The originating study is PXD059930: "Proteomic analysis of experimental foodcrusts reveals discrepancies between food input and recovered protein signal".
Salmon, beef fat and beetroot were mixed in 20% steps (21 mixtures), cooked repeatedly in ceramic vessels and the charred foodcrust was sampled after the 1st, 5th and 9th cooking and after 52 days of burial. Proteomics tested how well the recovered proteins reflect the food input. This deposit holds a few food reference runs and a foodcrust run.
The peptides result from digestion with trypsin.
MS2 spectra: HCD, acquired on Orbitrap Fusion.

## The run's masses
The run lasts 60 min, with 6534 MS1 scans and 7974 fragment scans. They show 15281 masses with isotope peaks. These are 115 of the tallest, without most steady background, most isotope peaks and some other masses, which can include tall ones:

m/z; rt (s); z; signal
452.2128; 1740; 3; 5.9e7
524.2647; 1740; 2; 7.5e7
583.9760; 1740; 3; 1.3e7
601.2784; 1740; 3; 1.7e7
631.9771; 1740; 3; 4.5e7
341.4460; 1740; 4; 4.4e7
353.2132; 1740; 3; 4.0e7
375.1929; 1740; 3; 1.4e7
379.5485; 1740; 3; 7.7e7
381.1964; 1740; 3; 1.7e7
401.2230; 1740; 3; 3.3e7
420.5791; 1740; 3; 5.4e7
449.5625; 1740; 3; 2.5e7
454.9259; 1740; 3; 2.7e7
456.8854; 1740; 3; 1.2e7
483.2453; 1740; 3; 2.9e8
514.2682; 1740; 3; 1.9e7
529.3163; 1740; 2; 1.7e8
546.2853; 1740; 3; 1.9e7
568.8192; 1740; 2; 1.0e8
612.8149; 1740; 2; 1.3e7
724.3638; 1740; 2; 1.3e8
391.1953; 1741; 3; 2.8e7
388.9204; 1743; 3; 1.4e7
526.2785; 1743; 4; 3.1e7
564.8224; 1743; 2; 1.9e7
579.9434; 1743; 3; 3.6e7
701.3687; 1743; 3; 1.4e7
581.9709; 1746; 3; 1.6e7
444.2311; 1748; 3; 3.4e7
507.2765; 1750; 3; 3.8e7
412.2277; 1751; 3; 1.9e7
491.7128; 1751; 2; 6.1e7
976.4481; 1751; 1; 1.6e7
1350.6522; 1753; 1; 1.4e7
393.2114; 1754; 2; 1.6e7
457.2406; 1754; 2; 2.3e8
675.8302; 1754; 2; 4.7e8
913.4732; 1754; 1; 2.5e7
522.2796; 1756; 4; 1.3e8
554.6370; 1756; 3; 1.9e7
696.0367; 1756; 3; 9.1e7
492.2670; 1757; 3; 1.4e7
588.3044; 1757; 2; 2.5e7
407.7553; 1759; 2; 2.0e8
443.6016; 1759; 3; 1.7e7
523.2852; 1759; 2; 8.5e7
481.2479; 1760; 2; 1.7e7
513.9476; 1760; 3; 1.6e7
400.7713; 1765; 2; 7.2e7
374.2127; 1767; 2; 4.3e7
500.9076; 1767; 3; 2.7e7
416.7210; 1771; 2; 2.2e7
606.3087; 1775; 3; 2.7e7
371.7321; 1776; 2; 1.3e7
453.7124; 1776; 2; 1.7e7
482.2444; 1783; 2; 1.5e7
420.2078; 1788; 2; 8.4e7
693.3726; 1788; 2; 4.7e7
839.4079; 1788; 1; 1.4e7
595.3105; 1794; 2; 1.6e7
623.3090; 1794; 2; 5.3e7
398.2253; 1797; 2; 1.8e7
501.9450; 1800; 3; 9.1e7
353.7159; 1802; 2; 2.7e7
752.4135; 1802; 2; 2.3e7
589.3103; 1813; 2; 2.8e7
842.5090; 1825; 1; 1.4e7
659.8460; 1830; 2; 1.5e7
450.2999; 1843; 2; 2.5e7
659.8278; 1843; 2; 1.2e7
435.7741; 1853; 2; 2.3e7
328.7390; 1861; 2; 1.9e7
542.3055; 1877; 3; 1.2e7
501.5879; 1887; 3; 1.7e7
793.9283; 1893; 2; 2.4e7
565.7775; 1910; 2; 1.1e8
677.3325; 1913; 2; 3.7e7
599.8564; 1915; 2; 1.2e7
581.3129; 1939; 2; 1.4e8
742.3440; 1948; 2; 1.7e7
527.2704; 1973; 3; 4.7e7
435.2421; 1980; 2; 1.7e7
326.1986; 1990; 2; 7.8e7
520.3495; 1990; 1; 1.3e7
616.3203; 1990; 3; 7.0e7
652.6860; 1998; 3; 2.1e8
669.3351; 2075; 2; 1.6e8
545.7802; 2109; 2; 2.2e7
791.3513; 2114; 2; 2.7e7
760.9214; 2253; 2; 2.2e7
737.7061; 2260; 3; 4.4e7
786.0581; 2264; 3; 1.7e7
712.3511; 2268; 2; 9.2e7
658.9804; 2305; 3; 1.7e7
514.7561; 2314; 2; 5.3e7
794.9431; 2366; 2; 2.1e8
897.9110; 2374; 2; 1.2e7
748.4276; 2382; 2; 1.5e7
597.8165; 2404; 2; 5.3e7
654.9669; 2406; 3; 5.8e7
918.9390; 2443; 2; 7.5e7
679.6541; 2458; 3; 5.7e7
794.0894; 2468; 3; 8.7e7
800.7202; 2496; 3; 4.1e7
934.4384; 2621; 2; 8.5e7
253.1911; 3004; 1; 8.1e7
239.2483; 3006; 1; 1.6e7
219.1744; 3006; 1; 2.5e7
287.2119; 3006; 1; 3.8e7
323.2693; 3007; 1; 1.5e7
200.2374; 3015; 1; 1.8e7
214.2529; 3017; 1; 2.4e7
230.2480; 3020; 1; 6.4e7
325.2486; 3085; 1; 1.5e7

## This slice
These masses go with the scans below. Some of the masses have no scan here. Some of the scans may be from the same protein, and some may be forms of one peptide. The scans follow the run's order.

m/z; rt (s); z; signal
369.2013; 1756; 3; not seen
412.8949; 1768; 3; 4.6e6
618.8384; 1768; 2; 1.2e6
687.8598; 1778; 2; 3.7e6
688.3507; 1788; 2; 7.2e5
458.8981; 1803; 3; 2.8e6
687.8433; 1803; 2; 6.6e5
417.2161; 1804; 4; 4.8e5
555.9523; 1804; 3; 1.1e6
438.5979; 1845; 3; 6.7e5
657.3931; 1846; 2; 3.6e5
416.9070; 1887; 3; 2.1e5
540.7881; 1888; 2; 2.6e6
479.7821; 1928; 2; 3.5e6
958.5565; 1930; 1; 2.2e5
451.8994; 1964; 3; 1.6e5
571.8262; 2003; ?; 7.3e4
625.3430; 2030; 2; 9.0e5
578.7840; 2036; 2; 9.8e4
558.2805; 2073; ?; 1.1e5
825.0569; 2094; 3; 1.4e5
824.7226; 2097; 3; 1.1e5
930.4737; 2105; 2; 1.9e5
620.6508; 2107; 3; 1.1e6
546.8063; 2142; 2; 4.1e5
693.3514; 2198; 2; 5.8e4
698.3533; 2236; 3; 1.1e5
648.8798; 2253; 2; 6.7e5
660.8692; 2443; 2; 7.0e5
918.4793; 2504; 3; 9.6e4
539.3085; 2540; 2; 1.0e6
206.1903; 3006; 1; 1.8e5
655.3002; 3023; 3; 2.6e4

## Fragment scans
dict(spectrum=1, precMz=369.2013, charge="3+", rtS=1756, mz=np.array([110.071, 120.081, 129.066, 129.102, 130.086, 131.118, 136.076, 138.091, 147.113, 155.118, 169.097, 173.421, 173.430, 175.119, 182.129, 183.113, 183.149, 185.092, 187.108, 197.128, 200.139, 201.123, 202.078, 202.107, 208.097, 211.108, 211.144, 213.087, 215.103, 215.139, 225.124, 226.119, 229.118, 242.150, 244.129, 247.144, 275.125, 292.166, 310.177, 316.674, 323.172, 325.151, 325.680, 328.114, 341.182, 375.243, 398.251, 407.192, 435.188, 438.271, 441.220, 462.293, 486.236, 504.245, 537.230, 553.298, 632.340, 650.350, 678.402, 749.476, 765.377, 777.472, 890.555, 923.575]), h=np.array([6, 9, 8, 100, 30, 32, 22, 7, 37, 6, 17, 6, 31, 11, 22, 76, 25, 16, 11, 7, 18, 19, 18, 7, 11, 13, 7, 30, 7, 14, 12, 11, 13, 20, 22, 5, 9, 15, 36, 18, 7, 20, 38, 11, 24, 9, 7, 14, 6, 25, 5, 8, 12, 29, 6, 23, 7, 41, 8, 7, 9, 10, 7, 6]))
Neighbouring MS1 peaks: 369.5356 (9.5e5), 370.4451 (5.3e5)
Likeliest peptide: LQVDPDKYK, leaning, 65% / IQVDPDKYK, doubtful, 30%
Mass alone cannot separate the I and L versions.
From: Solute carrier family 25 member 3 (MPCP, C0H8G7, Salmo salar)
Ions assigned (top candidate): 129.102 y1-H2O | 130.086 y1-NH3 | 136.076 imm Y | 147.113 y1 | 225.124 b2-NH3 | 242.150 b2 | 292.166 y2-H2O | 310.177 y2 | 316.674 y5-H2O^2 | 325.680 y5^2 | 328.114 DPD internal | 341.182 PDK internal | 407.192 DKY internal | 438.271 y3 | 504.245 PDKY internal | 553.298 b5 | 632.340 y5-H2O | 650.350 y5 | 765.377 y6

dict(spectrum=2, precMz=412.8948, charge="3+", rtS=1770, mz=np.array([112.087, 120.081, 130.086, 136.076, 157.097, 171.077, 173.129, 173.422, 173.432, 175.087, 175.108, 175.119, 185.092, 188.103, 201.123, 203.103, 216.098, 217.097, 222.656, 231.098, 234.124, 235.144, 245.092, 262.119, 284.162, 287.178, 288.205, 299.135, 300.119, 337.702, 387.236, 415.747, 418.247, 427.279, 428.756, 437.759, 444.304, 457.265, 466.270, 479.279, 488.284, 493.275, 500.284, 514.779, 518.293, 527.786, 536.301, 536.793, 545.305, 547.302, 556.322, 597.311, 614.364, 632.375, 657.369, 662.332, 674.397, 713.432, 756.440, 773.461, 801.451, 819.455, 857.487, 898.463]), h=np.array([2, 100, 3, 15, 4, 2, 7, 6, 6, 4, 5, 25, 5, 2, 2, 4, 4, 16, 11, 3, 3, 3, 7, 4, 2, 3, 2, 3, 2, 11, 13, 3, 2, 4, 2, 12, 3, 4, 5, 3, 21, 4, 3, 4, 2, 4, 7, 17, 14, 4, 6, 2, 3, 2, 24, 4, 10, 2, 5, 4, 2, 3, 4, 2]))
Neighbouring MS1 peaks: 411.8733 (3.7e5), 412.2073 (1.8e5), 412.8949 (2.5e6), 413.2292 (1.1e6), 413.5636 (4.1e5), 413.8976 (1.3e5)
Likeliest peptide: FNTTVTELRR, confident, 99%
From: Reticulon (rtn4, A0A1S2WZW4, Salmo salar)
Ions assigned: 112.087 imm R-NH3 | 120.081 imm F | 173.129 TV-CO internal | 175.108 TT-CO internal | 175.119 y1 | 185.092 TT-H2O internal | 188.103 NT-CO internal | 201.123 TV internal | 203.103 TT internal | 216.098 NT internal | 222.656 y3^2 | 231.098 TE internal | 234.124 a2 | 245.092 b2-NH3 | 262.119 b2 | 287.178 y4^2 | 337.702 y5^2 | 387.236 y6^2 | 427.279 y3-NH3 | 428.756 y7-H2O^2 | 437.759 y7^2 | 444.304 y3 | 479.279 y8-H2O^2 | 488.284 y8^2 | 500.284 TELR internal | 536.301 y9-H2O^2 | 536.793 y9-NH3^2 | 545.305 y9^2 | 556.322 y4-NH3 | 657.369 y5-NH3 | 674.397 y5 | 756.440 y6-NH3 | 773.461 y6 | 857.487 y7-NH3

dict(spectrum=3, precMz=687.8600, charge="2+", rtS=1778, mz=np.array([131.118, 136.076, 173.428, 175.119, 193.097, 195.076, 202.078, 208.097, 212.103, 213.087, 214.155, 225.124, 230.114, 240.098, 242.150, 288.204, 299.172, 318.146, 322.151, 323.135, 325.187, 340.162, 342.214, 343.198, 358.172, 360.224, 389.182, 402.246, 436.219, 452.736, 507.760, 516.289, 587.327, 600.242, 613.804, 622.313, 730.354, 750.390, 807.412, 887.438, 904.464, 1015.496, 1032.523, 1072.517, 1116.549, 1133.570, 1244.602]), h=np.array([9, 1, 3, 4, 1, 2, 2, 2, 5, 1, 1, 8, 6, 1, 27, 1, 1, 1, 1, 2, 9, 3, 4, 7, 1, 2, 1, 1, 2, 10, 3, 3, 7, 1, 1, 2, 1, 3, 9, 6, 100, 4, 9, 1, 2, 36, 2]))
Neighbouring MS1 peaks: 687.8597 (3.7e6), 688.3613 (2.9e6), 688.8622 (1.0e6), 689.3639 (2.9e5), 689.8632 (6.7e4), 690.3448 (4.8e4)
Likeliest peptide: IQTQPGYANNLR, confident, 99%
From: Solute carrier family 25 member 3 (MPCP, C0H8G7, Salmo salar)
Ions assigned: 136.076 imm Y | 175.119 y1 | 212.103 QT-H2O internal | 214.155 a2 | 225.124 b2-NH3 | 230.114 QT internal | 242.150 b2 | 288.204 y2 | 318.146 PGY internal | 325.187 b3-H2O | 340.162 QTQ-H2O internal | 343.198 b3 | 358.172 QTQ internal | 389.182 PGYA internal | 402.246 y3 | 452.736 y8^2 | 516.289 y4 | 587.327 y5 | 622.313 y11-H2O^2 | 750.390 y6 | 807.412 y7 | 887.438 y8-NH3 | 904.464 y8 | 1015.496 y9-NH3 | 1032.523 y9 | 1116.549 y10-NH3 | 1133.570 y10 | 1244.602 y11-NH3

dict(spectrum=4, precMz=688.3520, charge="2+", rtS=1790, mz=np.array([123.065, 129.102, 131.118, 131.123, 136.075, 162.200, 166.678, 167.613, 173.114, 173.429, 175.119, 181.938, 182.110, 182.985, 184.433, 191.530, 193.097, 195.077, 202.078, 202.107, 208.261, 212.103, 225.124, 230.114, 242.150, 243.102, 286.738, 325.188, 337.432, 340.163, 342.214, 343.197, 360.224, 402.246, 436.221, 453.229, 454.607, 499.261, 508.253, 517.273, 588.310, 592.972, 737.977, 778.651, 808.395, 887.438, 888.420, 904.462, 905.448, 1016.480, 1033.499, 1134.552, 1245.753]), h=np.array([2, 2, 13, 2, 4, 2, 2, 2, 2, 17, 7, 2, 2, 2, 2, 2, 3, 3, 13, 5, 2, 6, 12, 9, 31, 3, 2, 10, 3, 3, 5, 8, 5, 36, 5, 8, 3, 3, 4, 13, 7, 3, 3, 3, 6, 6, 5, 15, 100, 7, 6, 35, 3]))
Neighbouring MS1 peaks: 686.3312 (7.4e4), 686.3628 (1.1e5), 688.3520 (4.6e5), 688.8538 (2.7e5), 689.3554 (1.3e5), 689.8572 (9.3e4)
Against scan 3, this peptide measures about 0.98 Da heavier. Shared peaks include that scan's b2, b3, y1 and y3. Moved by the same mass, divided by the ion's charge: scan 3's y4 to 517.273, y5 to 588.310, y7 to 808.395, y8 to 905.448, y8^2 to 453.229.
Likeliest peptide: IQTQPGYAN[Deamidated]NLR, fairly confident, 95%
From: Solute carrier family 25 member 3 (MPCP, C0H8G7, Salmo salar)
Ions assigned: 136.075 imm Y | 175.119 y1 | 212.103 QT-H2O internal | 225.124 b2-NH3 | 230.114 QT internal | 242.150 b2 | 325.188 b3-H2O | 343.197 b3 | 402.246 y3 | 453.229 y8^2 | 499.261 y4-H2O | 517.273 y4 | 588.310 y5 | 808.395 y7 | 888.420 y8-NH3 | 905.448 y8 | 1016.480 y9-NH3 | 1033.499 y9 | 1134.552 y10

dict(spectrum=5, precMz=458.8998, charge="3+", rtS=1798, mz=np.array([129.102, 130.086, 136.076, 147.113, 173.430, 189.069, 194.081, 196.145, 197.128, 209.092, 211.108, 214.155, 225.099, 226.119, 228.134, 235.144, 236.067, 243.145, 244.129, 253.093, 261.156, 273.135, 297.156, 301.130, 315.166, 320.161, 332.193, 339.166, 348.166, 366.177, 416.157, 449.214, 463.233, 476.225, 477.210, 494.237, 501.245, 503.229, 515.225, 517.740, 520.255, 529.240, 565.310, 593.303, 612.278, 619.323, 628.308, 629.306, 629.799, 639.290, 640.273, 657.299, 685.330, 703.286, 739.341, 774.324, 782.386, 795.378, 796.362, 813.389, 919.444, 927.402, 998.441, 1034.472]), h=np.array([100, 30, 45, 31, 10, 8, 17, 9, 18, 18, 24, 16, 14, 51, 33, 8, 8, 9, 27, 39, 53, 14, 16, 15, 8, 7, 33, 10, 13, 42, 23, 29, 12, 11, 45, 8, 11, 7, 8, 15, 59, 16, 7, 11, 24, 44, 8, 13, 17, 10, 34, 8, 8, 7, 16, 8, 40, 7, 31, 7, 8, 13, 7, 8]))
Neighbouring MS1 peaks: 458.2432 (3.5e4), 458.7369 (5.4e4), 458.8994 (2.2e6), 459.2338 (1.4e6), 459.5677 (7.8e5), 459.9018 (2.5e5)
Likeliest peptide: VQIDHYVGMANK, confident, 99%
From: Reticulon (rtn4, A0A1S2WZW4, Salmo salar)
Ions assigned: 129.102 y1-H2O | 130.086 y1-NH3 | 136.076 imm Y | 147.113 y1 | 189.069 GM internal | 211.108 b2-NH3 | 225.099 DH-CO internal | 228.134 b2 | 243.145 y2-H2O | 244.129 y2-NH3 | 253.093 DH internal | 261.156 y2 | 273.135 HY-CO internal | 297.156 b5^2 | 301.130 HY internal | 315.166 y3-NH3 | 320.161 YVG internal | 332.193 y3 | 366.177 IDH internal | 416.157 DHY internal | 463.233 y4 | 494.237 QIDH internal | 503.229 y5-NH3 | 515.225 DHYV internal | 517.740 y9^2 | 520.255 y5 | 529.240 IDHY internal | 565.310 a5 | 593.303 b5 | 619.323 y6 | 629.306 y11-H2O^2 | 629.799 y11-NH3^2 | 739.341 b6-NH3 | 782.386 y7 | 919.444 y8 | 1034.472 y9

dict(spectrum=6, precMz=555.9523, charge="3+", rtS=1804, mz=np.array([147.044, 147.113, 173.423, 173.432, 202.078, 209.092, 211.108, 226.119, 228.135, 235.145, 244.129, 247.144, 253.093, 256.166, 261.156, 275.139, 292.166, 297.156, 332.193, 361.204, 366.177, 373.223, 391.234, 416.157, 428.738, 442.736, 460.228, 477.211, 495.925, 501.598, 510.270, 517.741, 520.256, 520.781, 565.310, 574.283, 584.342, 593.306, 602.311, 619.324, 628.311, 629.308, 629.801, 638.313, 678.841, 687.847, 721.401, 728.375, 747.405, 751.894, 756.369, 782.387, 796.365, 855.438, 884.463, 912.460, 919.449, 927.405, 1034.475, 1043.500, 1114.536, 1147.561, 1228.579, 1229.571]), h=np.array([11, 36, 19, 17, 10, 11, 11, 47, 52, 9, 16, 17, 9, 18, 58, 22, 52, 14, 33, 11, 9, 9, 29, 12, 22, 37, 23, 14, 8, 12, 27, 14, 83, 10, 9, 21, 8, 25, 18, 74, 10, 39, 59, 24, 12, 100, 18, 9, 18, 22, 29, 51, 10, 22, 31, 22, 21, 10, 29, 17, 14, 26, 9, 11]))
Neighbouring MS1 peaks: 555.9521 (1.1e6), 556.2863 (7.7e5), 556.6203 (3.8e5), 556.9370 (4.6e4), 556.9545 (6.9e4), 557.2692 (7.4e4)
Compared with scan 5, this peptide measures about 291.16 Da heavier. Recurring here: that scan's y2, y3, y5, y6, y7, y8, y9 and y9^2. Moved by the same mass, divided by the ion's charge: that scan's b5 to 884.463 (b7 here), b5^2 to 442.736 (b7^2 here).
Likeliest peptide: YKVQIDHYVGMANK, confident, 99%
From: Reticulon (rtn4, A0A1S2WZW4, Salmo salar)
Ions assigned: 147.113 y1 | 228.135 VQ internal | 244.129 y2-NH3 | 253.093 DH internal | 261.156 y2 | 275.139 b2-NH3 | 292.166 b2 | 332.193 y3 | 366.177 IDH internal | 373.223 b3-H2O | 391.234 b3 | 416.157 DHY internal | 442.736 b7^2 | 460.228 y8^2 | 501.598 y13^3 | 517.741 y9^2 | 520.256 y5 | 574.283 y10^2 | 593.306 b10-H2O^2 | 602.311 b10^2 | 619.324 y6 | 629.308 y11-H2O^2 | 629.801 y11-NH3^2 | 638.313 y11^2 | 678.841 y12-H2O^2 | 687.847 y12^2 | 747.405 b6 | 751.894 y13^2 | 782.387 y7 | 884.463 b7 | 919.449 y8 | 1034.475 y9 | 1147.561 y10

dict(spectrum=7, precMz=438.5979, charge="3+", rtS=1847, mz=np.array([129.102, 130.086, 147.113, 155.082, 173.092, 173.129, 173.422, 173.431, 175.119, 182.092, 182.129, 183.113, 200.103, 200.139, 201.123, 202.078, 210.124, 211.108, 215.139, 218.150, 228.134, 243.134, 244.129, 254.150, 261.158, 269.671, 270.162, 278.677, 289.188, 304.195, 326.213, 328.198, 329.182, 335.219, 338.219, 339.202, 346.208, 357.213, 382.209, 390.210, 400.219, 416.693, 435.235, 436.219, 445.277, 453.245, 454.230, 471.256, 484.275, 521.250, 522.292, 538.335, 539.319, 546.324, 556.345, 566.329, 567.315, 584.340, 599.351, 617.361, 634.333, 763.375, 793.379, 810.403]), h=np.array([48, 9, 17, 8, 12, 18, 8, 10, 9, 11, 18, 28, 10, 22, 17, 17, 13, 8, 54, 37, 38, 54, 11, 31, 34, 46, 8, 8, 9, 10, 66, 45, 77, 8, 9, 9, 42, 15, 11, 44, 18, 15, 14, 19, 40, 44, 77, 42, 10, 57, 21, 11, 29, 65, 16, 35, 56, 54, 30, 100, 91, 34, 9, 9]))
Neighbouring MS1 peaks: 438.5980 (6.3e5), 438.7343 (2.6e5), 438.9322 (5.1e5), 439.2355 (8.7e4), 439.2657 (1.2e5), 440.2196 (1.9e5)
Likeliest peptide: QVKDIIATVQAK, confident, 99%
From: Reticulon (rtn4, A0A1S2WZW4, Salmo salar)
Ions assigned: 129.102 y1-H2O | 130.086 y1-NH3 | 147.113 y1 | 155.082 AT-H2O internal | 173.092 AT internal | 200.103 QA internal | 200.139 a2 | 201.123 y2-NH3 | 210.124 b2-H2O | 211.108 b2-NH3 | 218.150 y2 | 228.134 b2 | 244.129 KD internal | 328.198 y3-H2O | 329.182 y3-NH3 | 338.219 b3-H2O | 339.202 b3-NH3 | 346.208 y3 | 357.213 y7-NH3^2 | 400.219 ATVQ internal | 445.277 y4 | 453.245 b4-H2O | 454.230 b4-NH3 | 471.256 b4 | 546.324 y5 | 556.345 a5 | 566.329 b5-H2O | 567.315 b5-NH3 | 584.340 b5 | 599.351 y6-H2O | 617.361 y6

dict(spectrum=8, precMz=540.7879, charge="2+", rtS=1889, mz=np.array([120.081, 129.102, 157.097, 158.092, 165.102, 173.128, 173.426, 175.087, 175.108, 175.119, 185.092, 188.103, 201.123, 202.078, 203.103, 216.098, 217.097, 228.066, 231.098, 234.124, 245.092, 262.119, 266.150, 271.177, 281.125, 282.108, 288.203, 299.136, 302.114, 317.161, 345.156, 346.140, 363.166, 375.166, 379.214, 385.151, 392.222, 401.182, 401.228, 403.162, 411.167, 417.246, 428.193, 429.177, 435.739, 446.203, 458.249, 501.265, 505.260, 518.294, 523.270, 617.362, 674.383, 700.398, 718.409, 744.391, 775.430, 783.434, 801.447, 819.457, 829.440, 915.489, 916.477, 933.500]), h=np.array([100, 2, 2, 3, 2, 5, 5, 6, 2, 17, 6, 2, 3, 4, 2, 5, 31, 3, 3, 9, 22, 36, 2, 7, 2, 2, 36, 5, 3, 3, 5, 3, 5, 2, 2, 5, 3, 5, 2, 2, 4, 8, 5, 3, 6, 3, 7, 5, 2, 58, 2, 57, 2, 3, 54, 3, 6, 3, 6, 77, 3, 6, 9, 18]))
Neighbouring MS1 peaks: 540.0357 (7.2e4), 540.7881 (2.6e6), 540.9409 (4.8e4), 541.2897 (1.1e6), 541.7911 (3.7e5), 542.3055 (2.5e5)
Compared with scan 2, the neutral mass is about 156.10 Da lighter. Shared peaks include that scan's b2 and y1. Moved by the same mass: that scan's y3 to 288.203 (y2 here), y5 to 518.294 (y4 here), y6 to 617.362 (y5 here).
Likeliest peptide: FNTTVTELR, confident, 99%
From: Reticulon (rtn4, A0A1S2WZW4, Salmo salar)
Ions assigned: 120.081 imm F | 158.092 y1-NH3 | 173.128 TV-CO internal | 175.108 TT-CO internal | 175.119 y1 | 185.092 TT-H2O internal | 188.103 NT-CO internal | 201.123 TV internal | 203.103 TT internal | 216.098 NT internal | 231.098 TE internal | 234.124 a2 | 245.092 b2-NH3 | 262.119 b2 | 271.177 y2-NH3 | 288.203 y2 | 345.156 b3-H2O | 346.140 b3-NH3 | 363.166 b3 | 401.228 y7-H2O^2 | 417.246 y3 | 446.203 b4-H2O | 458.249 y8-H2O^2 | 501.265 y4-NH3 | 518.294 y4 | 617.362 y5 | 700.398 y6-H2O | 718.409 y6 | 801.447 y7-H2O | 819.457 y7 | 915.489 y8-H2O | 916.477 y8-NH3 | 933.500 y8

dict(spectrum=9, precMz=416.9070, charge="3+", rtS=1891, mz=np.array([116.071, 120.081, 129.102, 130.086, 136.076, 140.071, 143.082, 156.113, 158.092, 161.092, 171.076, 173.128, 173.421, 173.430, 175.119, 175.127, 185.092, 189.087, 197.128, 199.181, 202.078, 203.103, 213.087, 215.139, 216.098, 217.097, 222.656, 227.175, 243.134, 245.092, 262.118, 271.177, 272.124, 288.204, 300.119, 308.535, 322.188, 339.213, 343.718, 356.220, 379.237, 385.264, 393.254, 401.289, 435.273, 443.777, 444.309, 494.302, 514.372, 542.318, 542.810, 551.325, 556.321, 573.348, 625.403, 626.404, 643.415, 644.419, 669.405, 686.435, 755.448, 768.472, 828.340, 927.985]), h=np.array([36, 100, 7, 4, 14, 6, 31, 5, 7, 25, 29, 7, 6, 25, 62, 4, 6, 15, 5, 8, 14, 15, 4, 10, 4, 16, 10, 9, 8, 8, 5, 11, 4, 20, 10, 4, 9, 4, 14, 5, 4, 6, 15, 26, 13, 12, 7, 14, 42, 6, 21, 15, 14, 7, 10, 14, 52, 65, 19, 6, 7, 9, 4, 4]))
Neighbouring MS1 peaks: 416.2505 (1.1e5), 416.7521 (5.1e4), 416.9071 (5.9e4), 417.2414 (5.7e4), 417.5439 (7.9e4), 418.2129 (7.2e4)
Likeliest peptide: FNTTVIELRR, confident, 99%
From: a variant or close relative of Reticulon (rtn4, A0A1S2WZW4, Salmo salar)
Ions assigned: 120.081 imm F | 158.092 y1-NH3 | 175.119 y1 | 222.656 y3^2 | 245.092 b2-NH3 | 262.118 b2 | 343.718 y5^2 | 356.220 IEL internal | 393.254 y6^2 | 443.777 y7^2 | 444.309 y3 | 494.302 y8^2 | 542.318 y9-H2O^2 | 542.810 y9-NH3^2 | 551.325 y9^2 | 556.321 y4-NH3 | 573.348 y4 | 669.405 y5-NH3 | 686.435 y5 | 768.472 y6-NH3

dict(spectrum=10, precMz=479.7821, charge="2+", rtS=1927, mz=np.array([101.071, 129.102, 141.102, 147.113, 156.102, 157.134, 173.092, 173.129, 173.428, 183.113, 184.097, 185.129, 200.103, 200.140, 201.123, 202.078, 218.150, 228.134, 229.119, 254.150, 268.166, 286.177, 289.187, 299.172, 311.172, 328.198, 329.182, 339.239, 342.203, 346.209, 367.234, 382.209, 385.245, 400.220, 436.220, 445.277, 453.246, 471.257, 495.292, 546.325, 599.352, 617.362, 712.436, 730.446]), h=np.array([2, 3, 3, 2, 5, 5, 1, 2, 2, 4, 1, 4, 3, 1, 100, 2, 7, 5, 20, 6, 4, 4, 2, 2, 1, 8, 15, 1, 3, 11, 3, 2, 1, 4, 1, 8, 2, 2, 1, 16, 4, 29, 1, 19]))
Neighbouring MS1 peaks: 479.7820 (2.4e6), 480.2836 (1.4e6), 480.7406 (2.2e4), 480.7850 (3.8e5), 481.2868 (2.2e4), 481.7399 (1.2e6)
Relative to scan 7, this peptide measures about 355.22 Da lighter. The peaks in common include scan 7's y1, y2, y3, y4, y5 and y6. Shifted by that mass: that scan's b5 to 229.119 (b2 here).
Likeliest peptide: DIIATVQAK, confident, 99%
From: Reticulon (rtn4, A0A1S2WZW4, Salmo salar)
Ions assigned: 101.071 imm Q | 129.102 y1-H2O | 147.113 y1 | 157.134 IA-CO internal | 173.092 AT internal | 185.129 IA internal | 200.103 QA internal | 200.140 y2-H2O | 201.123 a2 | 218.150 y2 | 228.134 VQ internal | 229.119 b2 | 268.166 IAT-H2O internal | 286.177 IAT internal | 299.172 VQA internal | 328.198 y3-H2O | 329.182 y3-NH3 | 342.203 b3 | 346.209 y3 | 385.245 IATV internal | 400.220 ATVQ internal | 445.277 y4 | 546.325 y5 | 599.352 y6-H2O | 617.362 y6 | 712.436 y7-H2O | 730.446 y7

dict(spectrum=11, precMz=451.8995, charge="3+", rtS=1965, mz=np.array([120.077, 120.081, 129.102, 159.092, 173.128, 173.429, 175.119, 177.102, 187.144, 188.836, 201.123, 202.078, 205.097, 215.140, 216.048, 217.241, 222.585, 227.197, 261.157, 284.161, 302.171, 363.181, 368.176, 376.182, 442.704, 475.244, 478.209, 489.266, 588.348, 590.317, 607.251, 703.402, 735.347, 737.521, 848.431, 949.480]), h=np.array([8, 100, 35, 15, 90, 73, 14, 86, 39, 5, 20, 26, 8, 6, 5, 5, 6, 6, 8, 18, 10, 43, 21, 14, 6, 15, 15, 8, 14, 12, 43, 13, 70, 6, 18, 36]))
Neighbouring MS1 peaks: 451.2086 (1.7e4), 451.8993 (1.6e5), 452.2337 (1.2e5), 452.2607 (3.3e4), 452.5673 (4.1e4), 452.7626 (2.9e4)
Likeliest peptide: GFSITIKEDGMR, confident, 99%
From: Solute carrier family 25 member 3 (MPCP, C0H8G7, Salmo salar)
Ions assigned: 120.081 imm F | 173.128 SI-CO internal | 175.119 y1 | 177.102 a2 | 187.144 IT-CO internal | 201.123 SI internal | 205.097 b2 | 215.140 IT internal | 284.161 SIT-H2O internal | 302.171 SIT internal | 363.181 y3 | 368.176 y6^2 | 475.244 y8^2 | 478.209 y4 | 607.251 y5 | 735.347 y6 | 848.431 y7 | 949.480 y8

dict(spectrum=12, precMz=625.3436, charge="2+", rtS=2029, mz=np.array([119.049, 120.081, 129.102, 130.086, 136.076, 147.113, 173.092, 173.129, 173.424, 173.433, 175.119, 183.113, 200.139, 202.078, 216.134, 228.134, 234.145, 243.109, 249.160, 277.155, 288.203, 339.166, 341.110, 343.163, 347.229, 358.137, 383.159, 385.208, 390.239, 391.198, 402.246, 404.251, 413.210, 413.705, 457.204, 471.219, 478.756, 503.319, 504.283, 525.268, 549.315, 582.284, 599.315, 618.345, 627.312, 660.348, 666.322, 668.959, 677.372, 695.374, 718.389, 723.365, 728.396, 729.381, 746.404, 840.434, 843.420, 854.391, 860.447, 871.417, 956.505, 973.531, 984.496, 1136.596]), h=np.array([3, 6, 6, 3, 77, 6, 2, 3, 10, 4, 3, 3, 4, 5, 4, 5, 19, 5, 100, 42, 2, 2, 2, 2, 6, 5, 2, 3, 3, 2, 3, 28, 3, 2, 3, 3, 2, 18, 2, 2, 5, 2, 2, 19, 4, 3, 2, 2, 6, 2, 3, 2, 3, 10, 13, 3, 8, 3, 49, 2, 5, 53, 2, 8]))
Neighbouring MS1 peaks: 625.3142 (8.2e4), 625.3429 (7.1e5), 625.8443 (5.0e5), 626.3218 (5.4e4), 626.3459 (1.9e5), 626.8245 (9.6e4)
Likeliest peptide: LYLNQDVGLSK, confident, 99%
From: a variant or close relative of Reticulon (rtn4, A0A1S2WZW4, Salmo salar)
Ions assigned: 129.102 y1-H2O | 130.086 y1-NH3 | 136.076 imm Y | 147.113 y1 | 200.139 LN-CO internal | 216.134 y2-H2O | 228.134 LN internal | 234.145 y2 | 243.109 NQ internal | 249.160 a2 | 277.155 b2 | 343.163 QDV internal | 347.229 y3 | 358.137 NQD internal | 385.208 DVGL internal | 390.239 b3 | 391.198 YLN internal | 404.251 y4 | 457.204 NQDV internal | 471.219 LNQD internal | 478.756 y9-NH3^2 | 503.319 y5 | 504.283 b4 | 618.345 y6 | 728.396 y7-H2O | 729.381 y7-NH3 | 746.404 y7 | 843.420 y8-NH3 | 860.447 y8 | 956.505 y9-NH3 | 973.531 y9 | 1136.596 y10

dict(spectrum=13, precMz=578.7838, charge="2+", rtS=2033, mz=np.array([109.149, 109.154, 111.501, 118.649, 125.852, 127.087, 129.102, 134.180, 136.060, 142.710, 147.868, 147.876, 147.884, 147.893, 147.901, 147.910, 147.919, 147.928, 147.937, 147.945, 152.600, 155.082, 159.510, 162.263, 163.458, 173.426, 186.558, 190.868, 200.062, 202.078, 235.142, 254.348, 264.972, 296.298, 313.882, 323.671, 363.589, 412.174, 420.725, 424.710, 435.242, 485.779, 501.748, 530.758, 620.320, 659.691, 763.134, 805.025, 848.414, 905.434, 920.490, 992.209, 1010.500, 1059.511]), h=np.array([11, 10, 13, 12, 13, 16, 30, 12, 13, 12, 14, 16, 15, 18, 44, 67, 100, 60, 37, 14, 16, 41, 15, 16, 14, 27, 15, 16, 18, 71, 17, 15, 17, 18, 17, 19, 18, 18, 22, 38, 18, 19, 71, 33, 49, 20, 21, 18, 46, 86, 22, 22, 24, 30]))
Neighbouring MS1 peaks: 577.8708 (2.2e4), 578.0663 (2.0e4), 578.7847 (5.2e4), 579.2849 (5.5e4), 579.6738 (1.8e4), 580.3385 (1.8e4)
Likeliest peptide: PGPGPMGLMGSR, fairly confident, 90%
From: Collagen alpha-2(I) chain isoform X1 (LOC106588939, A0A1S3Q205, Salmo salar)
Ions assigned: 127.087 a2 | 155.082 b2 | 424.710 y8^2 | 501.748 y10^2 | 620.320 y6 | 848.414 y8 | 905.434 y9 | 1059.511 y11

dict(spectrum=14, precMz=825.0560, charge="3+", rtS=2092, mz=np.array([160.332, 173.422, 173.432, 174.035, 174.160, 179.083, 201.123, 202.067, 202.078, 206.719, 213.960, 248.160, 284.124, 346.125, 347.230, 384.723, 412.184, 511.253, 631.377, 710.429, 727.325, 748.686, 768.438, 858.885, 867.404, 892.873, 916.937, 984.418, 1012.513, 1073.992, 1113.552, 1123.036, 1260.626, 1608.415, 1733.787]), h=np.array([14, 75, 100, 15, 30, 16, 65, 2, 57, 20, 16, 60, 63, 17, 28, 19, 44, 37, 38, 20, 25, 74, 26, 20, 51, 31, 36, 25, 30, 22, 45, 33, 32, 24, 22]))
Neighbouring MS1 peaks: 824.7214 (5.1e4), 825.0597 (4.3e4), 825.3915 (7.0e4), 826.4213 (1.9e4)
Likeliest peptide: DLPGEQVSEEQFTDEHGNIVTK picked at isotope +1, fairly confident, 90%
From: Ankyrin-1 isoform X1 (LOC106585259, A0A1S3PH60, Salmo salar)
Ions assigned: 201.123 a2 | 248.160 y2 | 284.124 PGE internal | 346.125 SEE internal | 347.230 y3 | 384.723 y7^2 | 412.184 PGEQ internal | 511.253 PGEQV internal | 631.377 y6 | 748.686 y20^3 | 768.438 y7 | 858.885 y15-NH3^2 | 867.404 y15^2 | 916.937 y16^2 | 1012.513 y9 | 1073.992 y19^2 | 1113.552 y10 | 1260.626 y11 | 1733.787 y15

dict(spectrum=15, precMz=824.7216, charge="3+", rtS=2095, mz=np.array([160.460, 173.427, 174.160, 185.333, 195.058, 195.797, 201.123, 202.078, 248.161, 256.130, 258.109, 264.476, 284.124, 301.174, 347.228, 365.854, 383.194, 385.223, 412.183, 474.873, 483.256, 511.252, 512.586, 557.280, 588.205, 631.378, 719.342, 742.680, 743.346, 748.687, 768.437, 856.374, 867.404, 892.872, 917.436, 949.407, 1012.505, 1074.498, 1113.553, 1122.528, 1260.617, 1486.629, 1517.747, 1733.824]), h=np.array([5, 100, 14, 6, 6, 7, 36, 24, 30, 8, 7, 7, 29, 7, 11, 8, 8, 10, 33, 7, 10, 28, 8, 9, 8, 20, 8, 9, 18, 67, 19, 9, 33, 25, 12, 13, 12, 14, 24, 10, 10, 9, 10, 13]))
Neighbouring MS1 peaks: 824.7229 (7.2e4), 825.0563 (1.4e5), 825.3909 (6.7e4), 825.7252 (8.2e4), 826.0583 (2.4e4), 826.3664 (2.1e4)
Likeliest peptide: DLPGEQVSEEQFTDEHGNIVTK, confident, 99%
From: Ankyrin-1 isoform X1 (LOC106585259, A0A1S3PH60, Salmo salar)
Ions assigned: 201.123 a2 | 248.161 y2 | 284.124 PGE internal | 347.228 y3 | 383.194 b4 | 412.183 PGEQ internal | 511.252 PGEQV internal | 557.280 y10^2 | 631.378 y6 | 748.687 y20^3 | 768.437 y7 | 867.404 y15^2 | 1012.505 y9 | 1113.553 y10 | 1122.528 y20^2 | 1260.617 y11

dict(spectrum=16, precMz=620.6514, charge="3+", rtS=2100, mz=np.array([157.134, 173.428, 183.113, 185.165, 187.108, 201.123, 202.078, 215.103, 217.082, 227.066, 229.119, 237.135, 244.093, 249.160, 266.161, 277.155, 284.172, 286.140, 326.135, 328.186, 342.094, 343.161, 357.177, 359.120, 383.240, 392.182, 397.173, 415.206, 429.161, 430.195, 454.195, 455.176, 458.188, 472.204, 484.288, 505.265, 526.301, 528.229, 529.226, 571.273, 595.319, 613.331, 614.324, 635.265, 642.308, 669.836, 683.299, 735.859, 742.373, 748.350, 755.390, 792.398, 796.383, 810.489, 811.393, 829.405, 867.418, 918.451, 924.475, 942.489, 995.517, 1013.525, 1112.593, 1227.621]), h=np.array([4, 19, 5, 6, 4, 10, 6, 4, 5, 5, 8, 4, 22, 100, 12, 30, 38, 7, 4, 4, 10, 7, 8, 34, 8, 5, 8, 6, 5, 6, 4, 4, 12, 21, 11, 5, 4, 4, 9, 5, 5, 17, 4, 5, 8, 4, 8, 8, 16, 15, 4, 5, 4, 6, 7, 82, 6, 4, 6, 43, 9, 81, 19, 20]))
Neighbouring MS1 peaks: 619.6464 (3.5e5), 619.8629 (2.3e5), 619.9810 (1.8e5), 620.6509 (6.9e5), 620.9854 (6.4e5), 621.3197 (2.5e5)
Likeliest peptide: LYLDQDVALSEETVHK, confident, 99%
From: Reticulon (rtn4, A0A1S2WZW4, Salmo salar)
Ions assigned: 183.113 LS-H2O internal | 187.108 DV-CO internal | 201.123 LS internal | 215.103 DV internal | 217.082 SE internal | 229.119 LD internal | 237.135 VH internal | 244.093 DQ internal | 249.160 a2 | 266.161 y2-H2O | 277.155 b2 | 284.172 y2 | 286.140 DVA internal | 343.161 QDV internal | 357.177 LDQ internal | 359.120 DQD internal | 383.240 y3 | 392.182 YLD internal | 415.206 y7^2 | 458.188 DQDV internal | 472.204 LDQD internal | 484.288 y4 | 505.265 b4 | 595.319 y5-H2O | 613.331 y5 | 669.836 y12-NH3^2 | 735.859 y13^2 | 742.373 y6 | 748.350 b6 | 792.398 y14^2 | 811.393 y7-H2O | 829.405 y7 | 918.451 b8 | 924.475 y8-H2O | 942.489 y8 | 995.517 y9-H2O | 1013.525 y9 | 1112.593 y10 | 1227.621 y11

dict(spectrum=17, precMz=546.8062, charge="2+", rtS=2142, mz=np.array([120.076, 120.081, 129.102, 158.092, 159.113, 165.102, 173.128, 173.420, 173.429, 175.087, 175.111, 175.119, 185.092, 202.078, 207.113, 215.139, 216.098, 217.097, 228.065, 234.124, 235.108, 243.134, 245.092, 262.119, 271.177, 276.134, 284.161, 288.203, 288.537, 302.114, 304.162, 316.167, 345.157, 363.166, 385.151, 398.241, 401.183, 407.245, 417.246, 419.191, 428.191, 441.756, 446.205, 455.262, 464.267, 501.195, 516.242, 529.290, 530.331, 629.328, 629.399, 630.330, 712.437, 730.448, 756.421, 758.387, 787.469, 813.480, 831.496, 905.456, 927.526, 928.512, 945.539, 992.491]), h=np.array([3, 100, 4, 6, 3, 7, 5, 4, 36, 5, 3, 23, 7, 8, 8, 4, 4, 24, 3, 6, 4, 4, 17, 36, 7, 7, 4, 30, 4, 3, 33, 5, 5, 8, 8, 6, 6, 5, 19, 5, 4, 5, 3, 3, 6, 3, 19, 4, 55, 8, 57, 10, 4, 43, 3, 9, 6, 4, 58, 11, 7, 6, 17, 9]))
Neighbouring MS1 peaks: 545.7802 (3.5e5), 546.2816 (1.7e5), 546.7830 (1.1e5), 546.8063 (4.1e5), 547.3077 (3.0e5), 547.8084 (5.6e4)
Compared with scan 9, the neutral mass is about 156.10 Da lighter. Shared peaks include that scan's b2 and y1. Shifted by that mass: that scan's y3 to 288.203 (y2 here), y4 to 417.246 (y3 here), y5 to 530.331 (y4 here).
Likeliest peptide: FNTTVIELR, confident, 99%
From: a variant or close relative of Reticulon (rtn4, A0A1S2WZW4, Salmo salar)
Ions assigned: 120.081 imm F | 158.092 y1-NH3 | 175.119 y1 | 215.139 IE-CO internal | 216.098 NT internal | 234.124 a2 | 243.134 IE internal | 245.092 b2-NH3 | 262.119 b2 | 271.177 y2-NH3 | 288.203 y2 | 345.157 b3-H2O | 363.166 b3 | 407.245 y7-H2O^2 | 417.246 y3 | 446.205 b4-H2O | 464.267 y8-H2O^2 | 530.331 y4 | 629.399 y5 | 712.437 y6-H2O | 730.448 y6 | 813.480 y7-H2O | 831.496 y7 | 927.526 y8-H2O | 928.512 y8-NH3 | 945.539 y8

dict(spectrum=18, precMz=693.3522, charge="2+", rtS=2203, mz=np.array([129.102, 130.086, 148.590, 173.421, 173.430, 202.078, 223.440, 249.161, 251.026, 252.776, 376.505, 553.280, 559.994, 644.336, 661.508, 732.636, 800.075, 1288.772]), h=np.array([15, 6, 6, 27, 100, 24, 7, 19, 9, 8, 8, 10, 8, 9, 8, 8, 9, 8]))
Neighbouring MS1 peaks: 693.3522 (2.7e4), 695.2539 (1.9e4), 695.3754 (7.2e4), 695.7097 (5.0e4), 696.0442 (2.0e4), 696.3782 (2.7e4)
Likeliest peptide: no peptide assigned

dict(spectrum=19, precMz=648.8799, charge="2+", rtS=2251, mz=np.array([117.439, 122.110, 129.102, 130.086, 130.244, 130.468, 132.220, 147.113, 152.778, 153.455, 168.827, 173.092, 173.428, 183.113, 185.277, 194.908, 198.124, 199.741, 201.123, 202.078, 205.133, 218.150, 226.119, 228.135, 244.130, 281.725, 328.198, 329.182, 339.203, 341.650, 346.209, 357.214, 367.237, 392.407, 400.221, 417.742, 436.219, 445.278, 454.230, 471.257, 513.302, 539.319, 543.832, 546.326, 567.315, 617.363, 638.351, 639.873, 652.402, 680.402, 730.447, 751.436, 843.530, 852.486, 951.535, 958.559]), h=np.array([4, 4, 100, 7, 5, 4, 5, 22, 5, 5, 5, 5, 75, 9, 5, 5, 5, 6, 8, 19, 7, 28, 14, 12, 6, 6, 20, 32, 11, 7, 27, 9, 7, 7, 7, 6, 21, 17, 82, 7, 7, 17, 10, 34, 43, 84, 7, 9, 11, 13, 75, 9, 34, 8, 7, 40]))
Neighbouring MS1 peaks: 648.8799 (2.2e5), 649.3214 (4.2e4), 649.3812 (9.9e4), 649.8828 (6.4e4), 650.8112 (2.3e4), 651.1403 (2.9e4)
Compared with scan 7, this peptide measures about 17.03 Da lighter. Shared peaks include scan 7's y1, y2, y3, y4, y5 and y6. Shifted by that mass: that scan's b4 to 454.230, b5 to 567.315.
Likeliest peptide: [Gln->pyro-Glu]-QVKDIIATVQAK, confident, 99%
From: Reticulon (rtn4, A0A1S2WZW4, Salmo salar)
Ions assigned: 129.102 y1-H2O | 130.086 y1-NH3 | 147.113 y1 | 173.092 AT internal | 183.113 a2 | 201.123 y2-NH3 | 218.150 y2 | 228.135 VQ internal | 244.130 KD internal | 328.198 y3-H2O | 329.182 y3-NH3 | 339.203 b3 | 346.209 y3 | 357.214 y7-NH3^2 | 400.221 ATVQ internal | 417.742 b8-H2O^2 | 436.219 b4-H2O | 445.278 y4 | 454.230 b4 | 539.319 a5 | 543.832 y10^2 | 546.326 y5 | 567.315 b5 | 617.363 y6 | 639.873 precursor-H2O^2 | 652.402 a6 | 680.402 b6 | 730.447 y7 | 751.436 b7 | 843.530 y8 | 852.486 b8 | 958.559 y9

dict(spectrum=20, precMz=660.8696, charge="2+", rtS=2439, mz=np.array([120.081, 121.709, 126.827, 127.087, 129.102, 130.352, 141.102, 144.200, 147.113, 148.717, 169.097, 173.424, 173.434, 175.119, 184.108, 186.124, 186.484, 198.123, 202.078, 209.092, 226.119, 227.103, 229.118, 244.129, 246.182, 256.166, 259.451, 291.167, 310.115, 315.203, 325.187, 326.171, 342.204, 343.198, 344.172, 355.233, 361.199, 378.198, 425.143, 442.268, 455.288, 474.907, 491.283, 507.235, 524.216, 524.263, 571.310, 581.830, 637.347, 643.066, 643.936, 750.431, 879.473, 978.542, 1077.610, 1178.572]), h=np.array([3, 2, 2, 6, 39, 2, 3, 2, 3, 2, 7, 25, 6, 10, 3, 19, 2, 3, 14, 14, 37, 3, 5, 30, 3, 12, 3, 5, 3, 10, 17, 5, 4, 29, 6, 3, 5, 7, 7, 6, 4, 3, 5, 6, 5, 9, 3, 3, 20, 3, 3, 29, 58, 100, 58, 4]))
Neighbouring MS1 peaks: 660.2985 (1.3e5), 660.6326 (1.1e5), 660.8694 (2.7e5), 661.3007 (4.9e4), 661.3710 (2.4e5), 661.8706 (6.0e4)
Likeliest peptide: DKVVELLYWR, confident, 99%
From: a variant or close relative of Reticulon (rtn4, A0A1S2WZW4, Salmo salar)
Ions assigned: 175.119 y1 | 226.119 b2-H2O | 227.103 b2-NH3 | 229.118 VE internal | 244.129 b2 | 315.203 a3 | 325.187 b3-H2O | 326.171 b3-NH3 | 342.204 VEL internal | 343.198 b3 | 344.172 y2-NH3 | 361.199 y2 | 442.268 b4 | 455.288 VELL internal | 507.235 y3-NH3 | 524.263 y3 | 571.310 b5 | 637.347 y4 | 750.431 y5 | 879.473 y6 | 978.542 y7 | 1077.610 y8

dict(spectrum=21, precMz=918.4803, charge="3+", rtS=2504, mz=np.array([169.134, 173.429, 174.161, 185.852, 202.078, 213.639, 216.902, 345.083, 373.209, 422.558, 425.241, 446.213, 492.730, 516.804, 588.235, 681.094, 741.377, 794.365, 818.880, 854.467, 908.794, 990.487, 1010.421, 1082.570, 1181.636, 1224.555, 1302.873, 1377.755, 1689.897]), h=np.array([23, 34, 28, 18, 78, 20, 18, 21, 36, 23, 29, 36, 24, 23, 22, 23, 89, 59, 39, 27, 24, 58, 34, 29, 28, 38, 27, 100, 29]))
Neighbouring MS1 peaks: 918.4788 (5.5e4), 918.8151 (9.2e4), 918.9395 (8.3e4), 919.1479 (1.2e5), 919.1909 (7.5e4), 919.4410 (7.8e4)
Likeliest peptide: APQEEAPAPVVESAPVVEVLPEAAPEK, fairly confident, 90%
From: Reticulon (rtn4, A0A1S2WZW4, Salmo salar)
Ions assigned: 373.209 y3 | 425.241 PVVE internal | 741.377 y7 | 794.365 b8 | 854.467 y8 | 990.487 b10 | 1082.570 y10 | 1181.636 y11 | 1377.755 y13

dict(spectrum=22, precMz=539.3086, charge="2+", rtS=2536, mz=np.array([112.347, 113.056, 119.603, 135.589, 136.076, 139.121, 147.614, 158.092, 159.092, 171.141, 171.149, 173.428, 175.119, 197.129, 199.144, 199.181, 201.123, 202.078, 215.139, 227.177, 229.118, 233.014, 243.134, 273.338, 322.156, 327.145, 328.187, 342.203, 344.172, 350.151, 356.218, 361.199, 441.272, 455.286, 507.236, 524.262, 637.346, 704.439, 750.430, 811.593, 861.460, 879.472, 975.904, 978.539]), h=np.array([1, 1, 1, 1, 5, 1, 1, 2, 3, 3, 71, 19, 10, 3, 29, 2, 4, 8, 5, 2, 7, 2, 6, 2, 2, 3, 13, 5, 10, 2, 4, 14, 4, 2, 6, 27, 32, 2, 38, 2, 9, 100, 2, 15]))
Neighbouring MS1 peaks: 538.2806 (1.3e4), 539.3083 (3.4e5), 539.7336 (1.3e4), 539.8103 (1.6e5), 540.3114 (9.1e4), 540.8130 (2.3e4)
Relative to scan 20, the neutral mass is about 243.12 Da lighter. Shared peaks include scan 20's y1, y2, y3, y4, y5, y6 and y7. Moved by the same mass: scan 20's b4 to 199.144 (b2 here), b5 to 328.187 (b3 here).
Likeliest peptide: VVELLYWR, confident, 99%
From: Reticulon (rtn4, A0A1S2WZW4, Salmo salar)
Ions assigned: 136.076 imm Y | 158.092 y1-NH3 | 159.092 imm W | 171.149 a2 | 175.119 y1 | 199.144 b2 | 199.181 LL-CO internal | 201.123 VE-CO internal | 215.139 EL-CO internal | 227.177 LL internal | 229.118 VE internal | 243.134 EL internal | 322.156 YW-CO internal | 328.187 b3 | 342.203 VEL internal | 344.172 y2-NH3 | 350.151 YW internal | 356.218 ELL internal | 361.199 y2 | 441.272 b4 | 455.286 VELL internal | 507.236 y3-NH3 | 524.262 y3 | 637.346 y4 | 750.430 y5 | 861.460 y6-H2O | 879.472 y6 | 978.539 y7

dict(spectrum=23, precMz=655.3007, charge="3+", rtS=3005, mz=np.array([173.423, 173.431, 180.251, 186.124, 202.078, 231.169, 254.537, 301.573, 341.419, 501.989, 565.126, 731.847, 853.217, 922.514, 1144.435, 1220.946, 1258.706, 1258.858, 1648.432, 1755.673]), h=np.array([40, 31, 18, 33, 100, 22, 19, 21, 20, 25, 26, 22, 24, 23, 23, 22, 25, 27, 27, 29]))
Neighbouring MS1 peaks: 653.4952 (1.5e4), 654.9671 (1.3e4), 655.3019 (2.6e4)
Likeliest peptide: unknown

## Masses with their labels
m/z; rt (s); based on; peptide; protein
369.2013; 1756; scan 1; LQVDPDKYK (I or L uncertain); MPCP
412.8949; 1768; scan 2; FNTTVTELRR; rtn4
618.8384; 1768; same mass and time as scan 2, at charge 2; FNTTVTELRR; rtn4
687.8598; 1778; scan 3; IQTQPGYANNLR; MPCP
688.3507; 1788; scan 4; IQTQPGYAN[Deamidated]NLR; MPCP
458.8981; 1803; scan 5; VQIDHYVGMANK; rtn4
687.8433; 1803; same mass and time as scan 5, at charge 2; VQIDHYVGMANK; rtn4
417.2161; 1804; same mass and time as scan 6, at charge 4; YKVQIDHYVGMANK; rtn4
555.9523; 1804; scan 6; YKVQIDHYVGMANK; rtn4
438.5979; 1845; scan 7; QVKDIIATVQAK; rtn4
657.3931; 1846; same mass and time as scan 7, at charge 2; QVKDIIATVQAK; rtn4
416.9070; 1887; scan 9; FNTTVIELRR; a variant or close relative of rtn4
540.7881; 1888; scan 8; FNTTVTELR; rtn4
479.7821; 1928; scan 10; DIIATVQAK; rtn4
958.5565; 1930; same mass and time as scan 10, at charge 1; DIIATVQAK; rtn4
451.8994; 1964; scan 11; GFSITIKEDGMR; MPCP
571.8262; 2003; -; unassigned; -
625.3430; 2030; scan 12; LYLNQDVGLSK; a variant or close relative of rtn4
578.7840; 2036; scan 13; PGPGPMGLMGSR; Collagen alpha-2(I) chain isoform X1 (A0A1S3Q205)
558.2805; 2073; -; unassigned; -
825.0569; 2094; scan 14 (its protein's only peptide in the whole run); DLPGEQVSEEQFTDEHGNIVTK picked at isotope +1; Ankyrin-1 isoform X1 (A0A1S3PH60) (rests on one peptide)
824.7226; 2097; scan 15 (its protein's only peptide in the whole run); DLPGEQVSEEQFTDEHGNIVTK; Ankyrin-1 isoform X1 (A0A1S3PH60) (rests on one peptide)
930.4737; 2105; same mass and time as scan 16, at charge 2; LYLDQDVALSEETVHK; rtn4
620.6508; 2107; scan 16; LYLDQDVALSEETVHK; rtn4
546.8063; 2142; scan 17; FNTTVIELR; a variant or close relative of rtn4
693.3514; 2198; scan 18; unassigned; -
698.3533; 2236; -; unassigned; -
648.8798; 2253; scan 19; [Gln->pyro-Glu]-QVKDIIATVQAK; rtn4
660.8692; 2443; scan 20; DKVVELLYWR; a variant or close relative of rtn4
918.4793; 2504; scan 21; APQEEAPAPVVESAPVVEVLPEAAPEK; rtn4
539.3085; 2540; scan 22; VVELLYWR; rtn4
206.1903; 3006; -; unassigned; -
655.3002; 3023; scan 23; unassigned; -

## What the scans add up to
- Scans 1, 3, 4 and 11: 3 peptides of Solute carrier family 25 member 3 (MPCP, C0H8G7, Salmo salar). These scans cover residues 91-99, 104-115 and 188-199 of its 360 residues.
- Scans 2, 5, 6, 7, 8, 9, 10, 12, 16, 17, 19, 20, 21 and 22: 13 peptides of Reticulon (rtn4, A0A1S2WZW4, Salmo salar) or of its close relatives.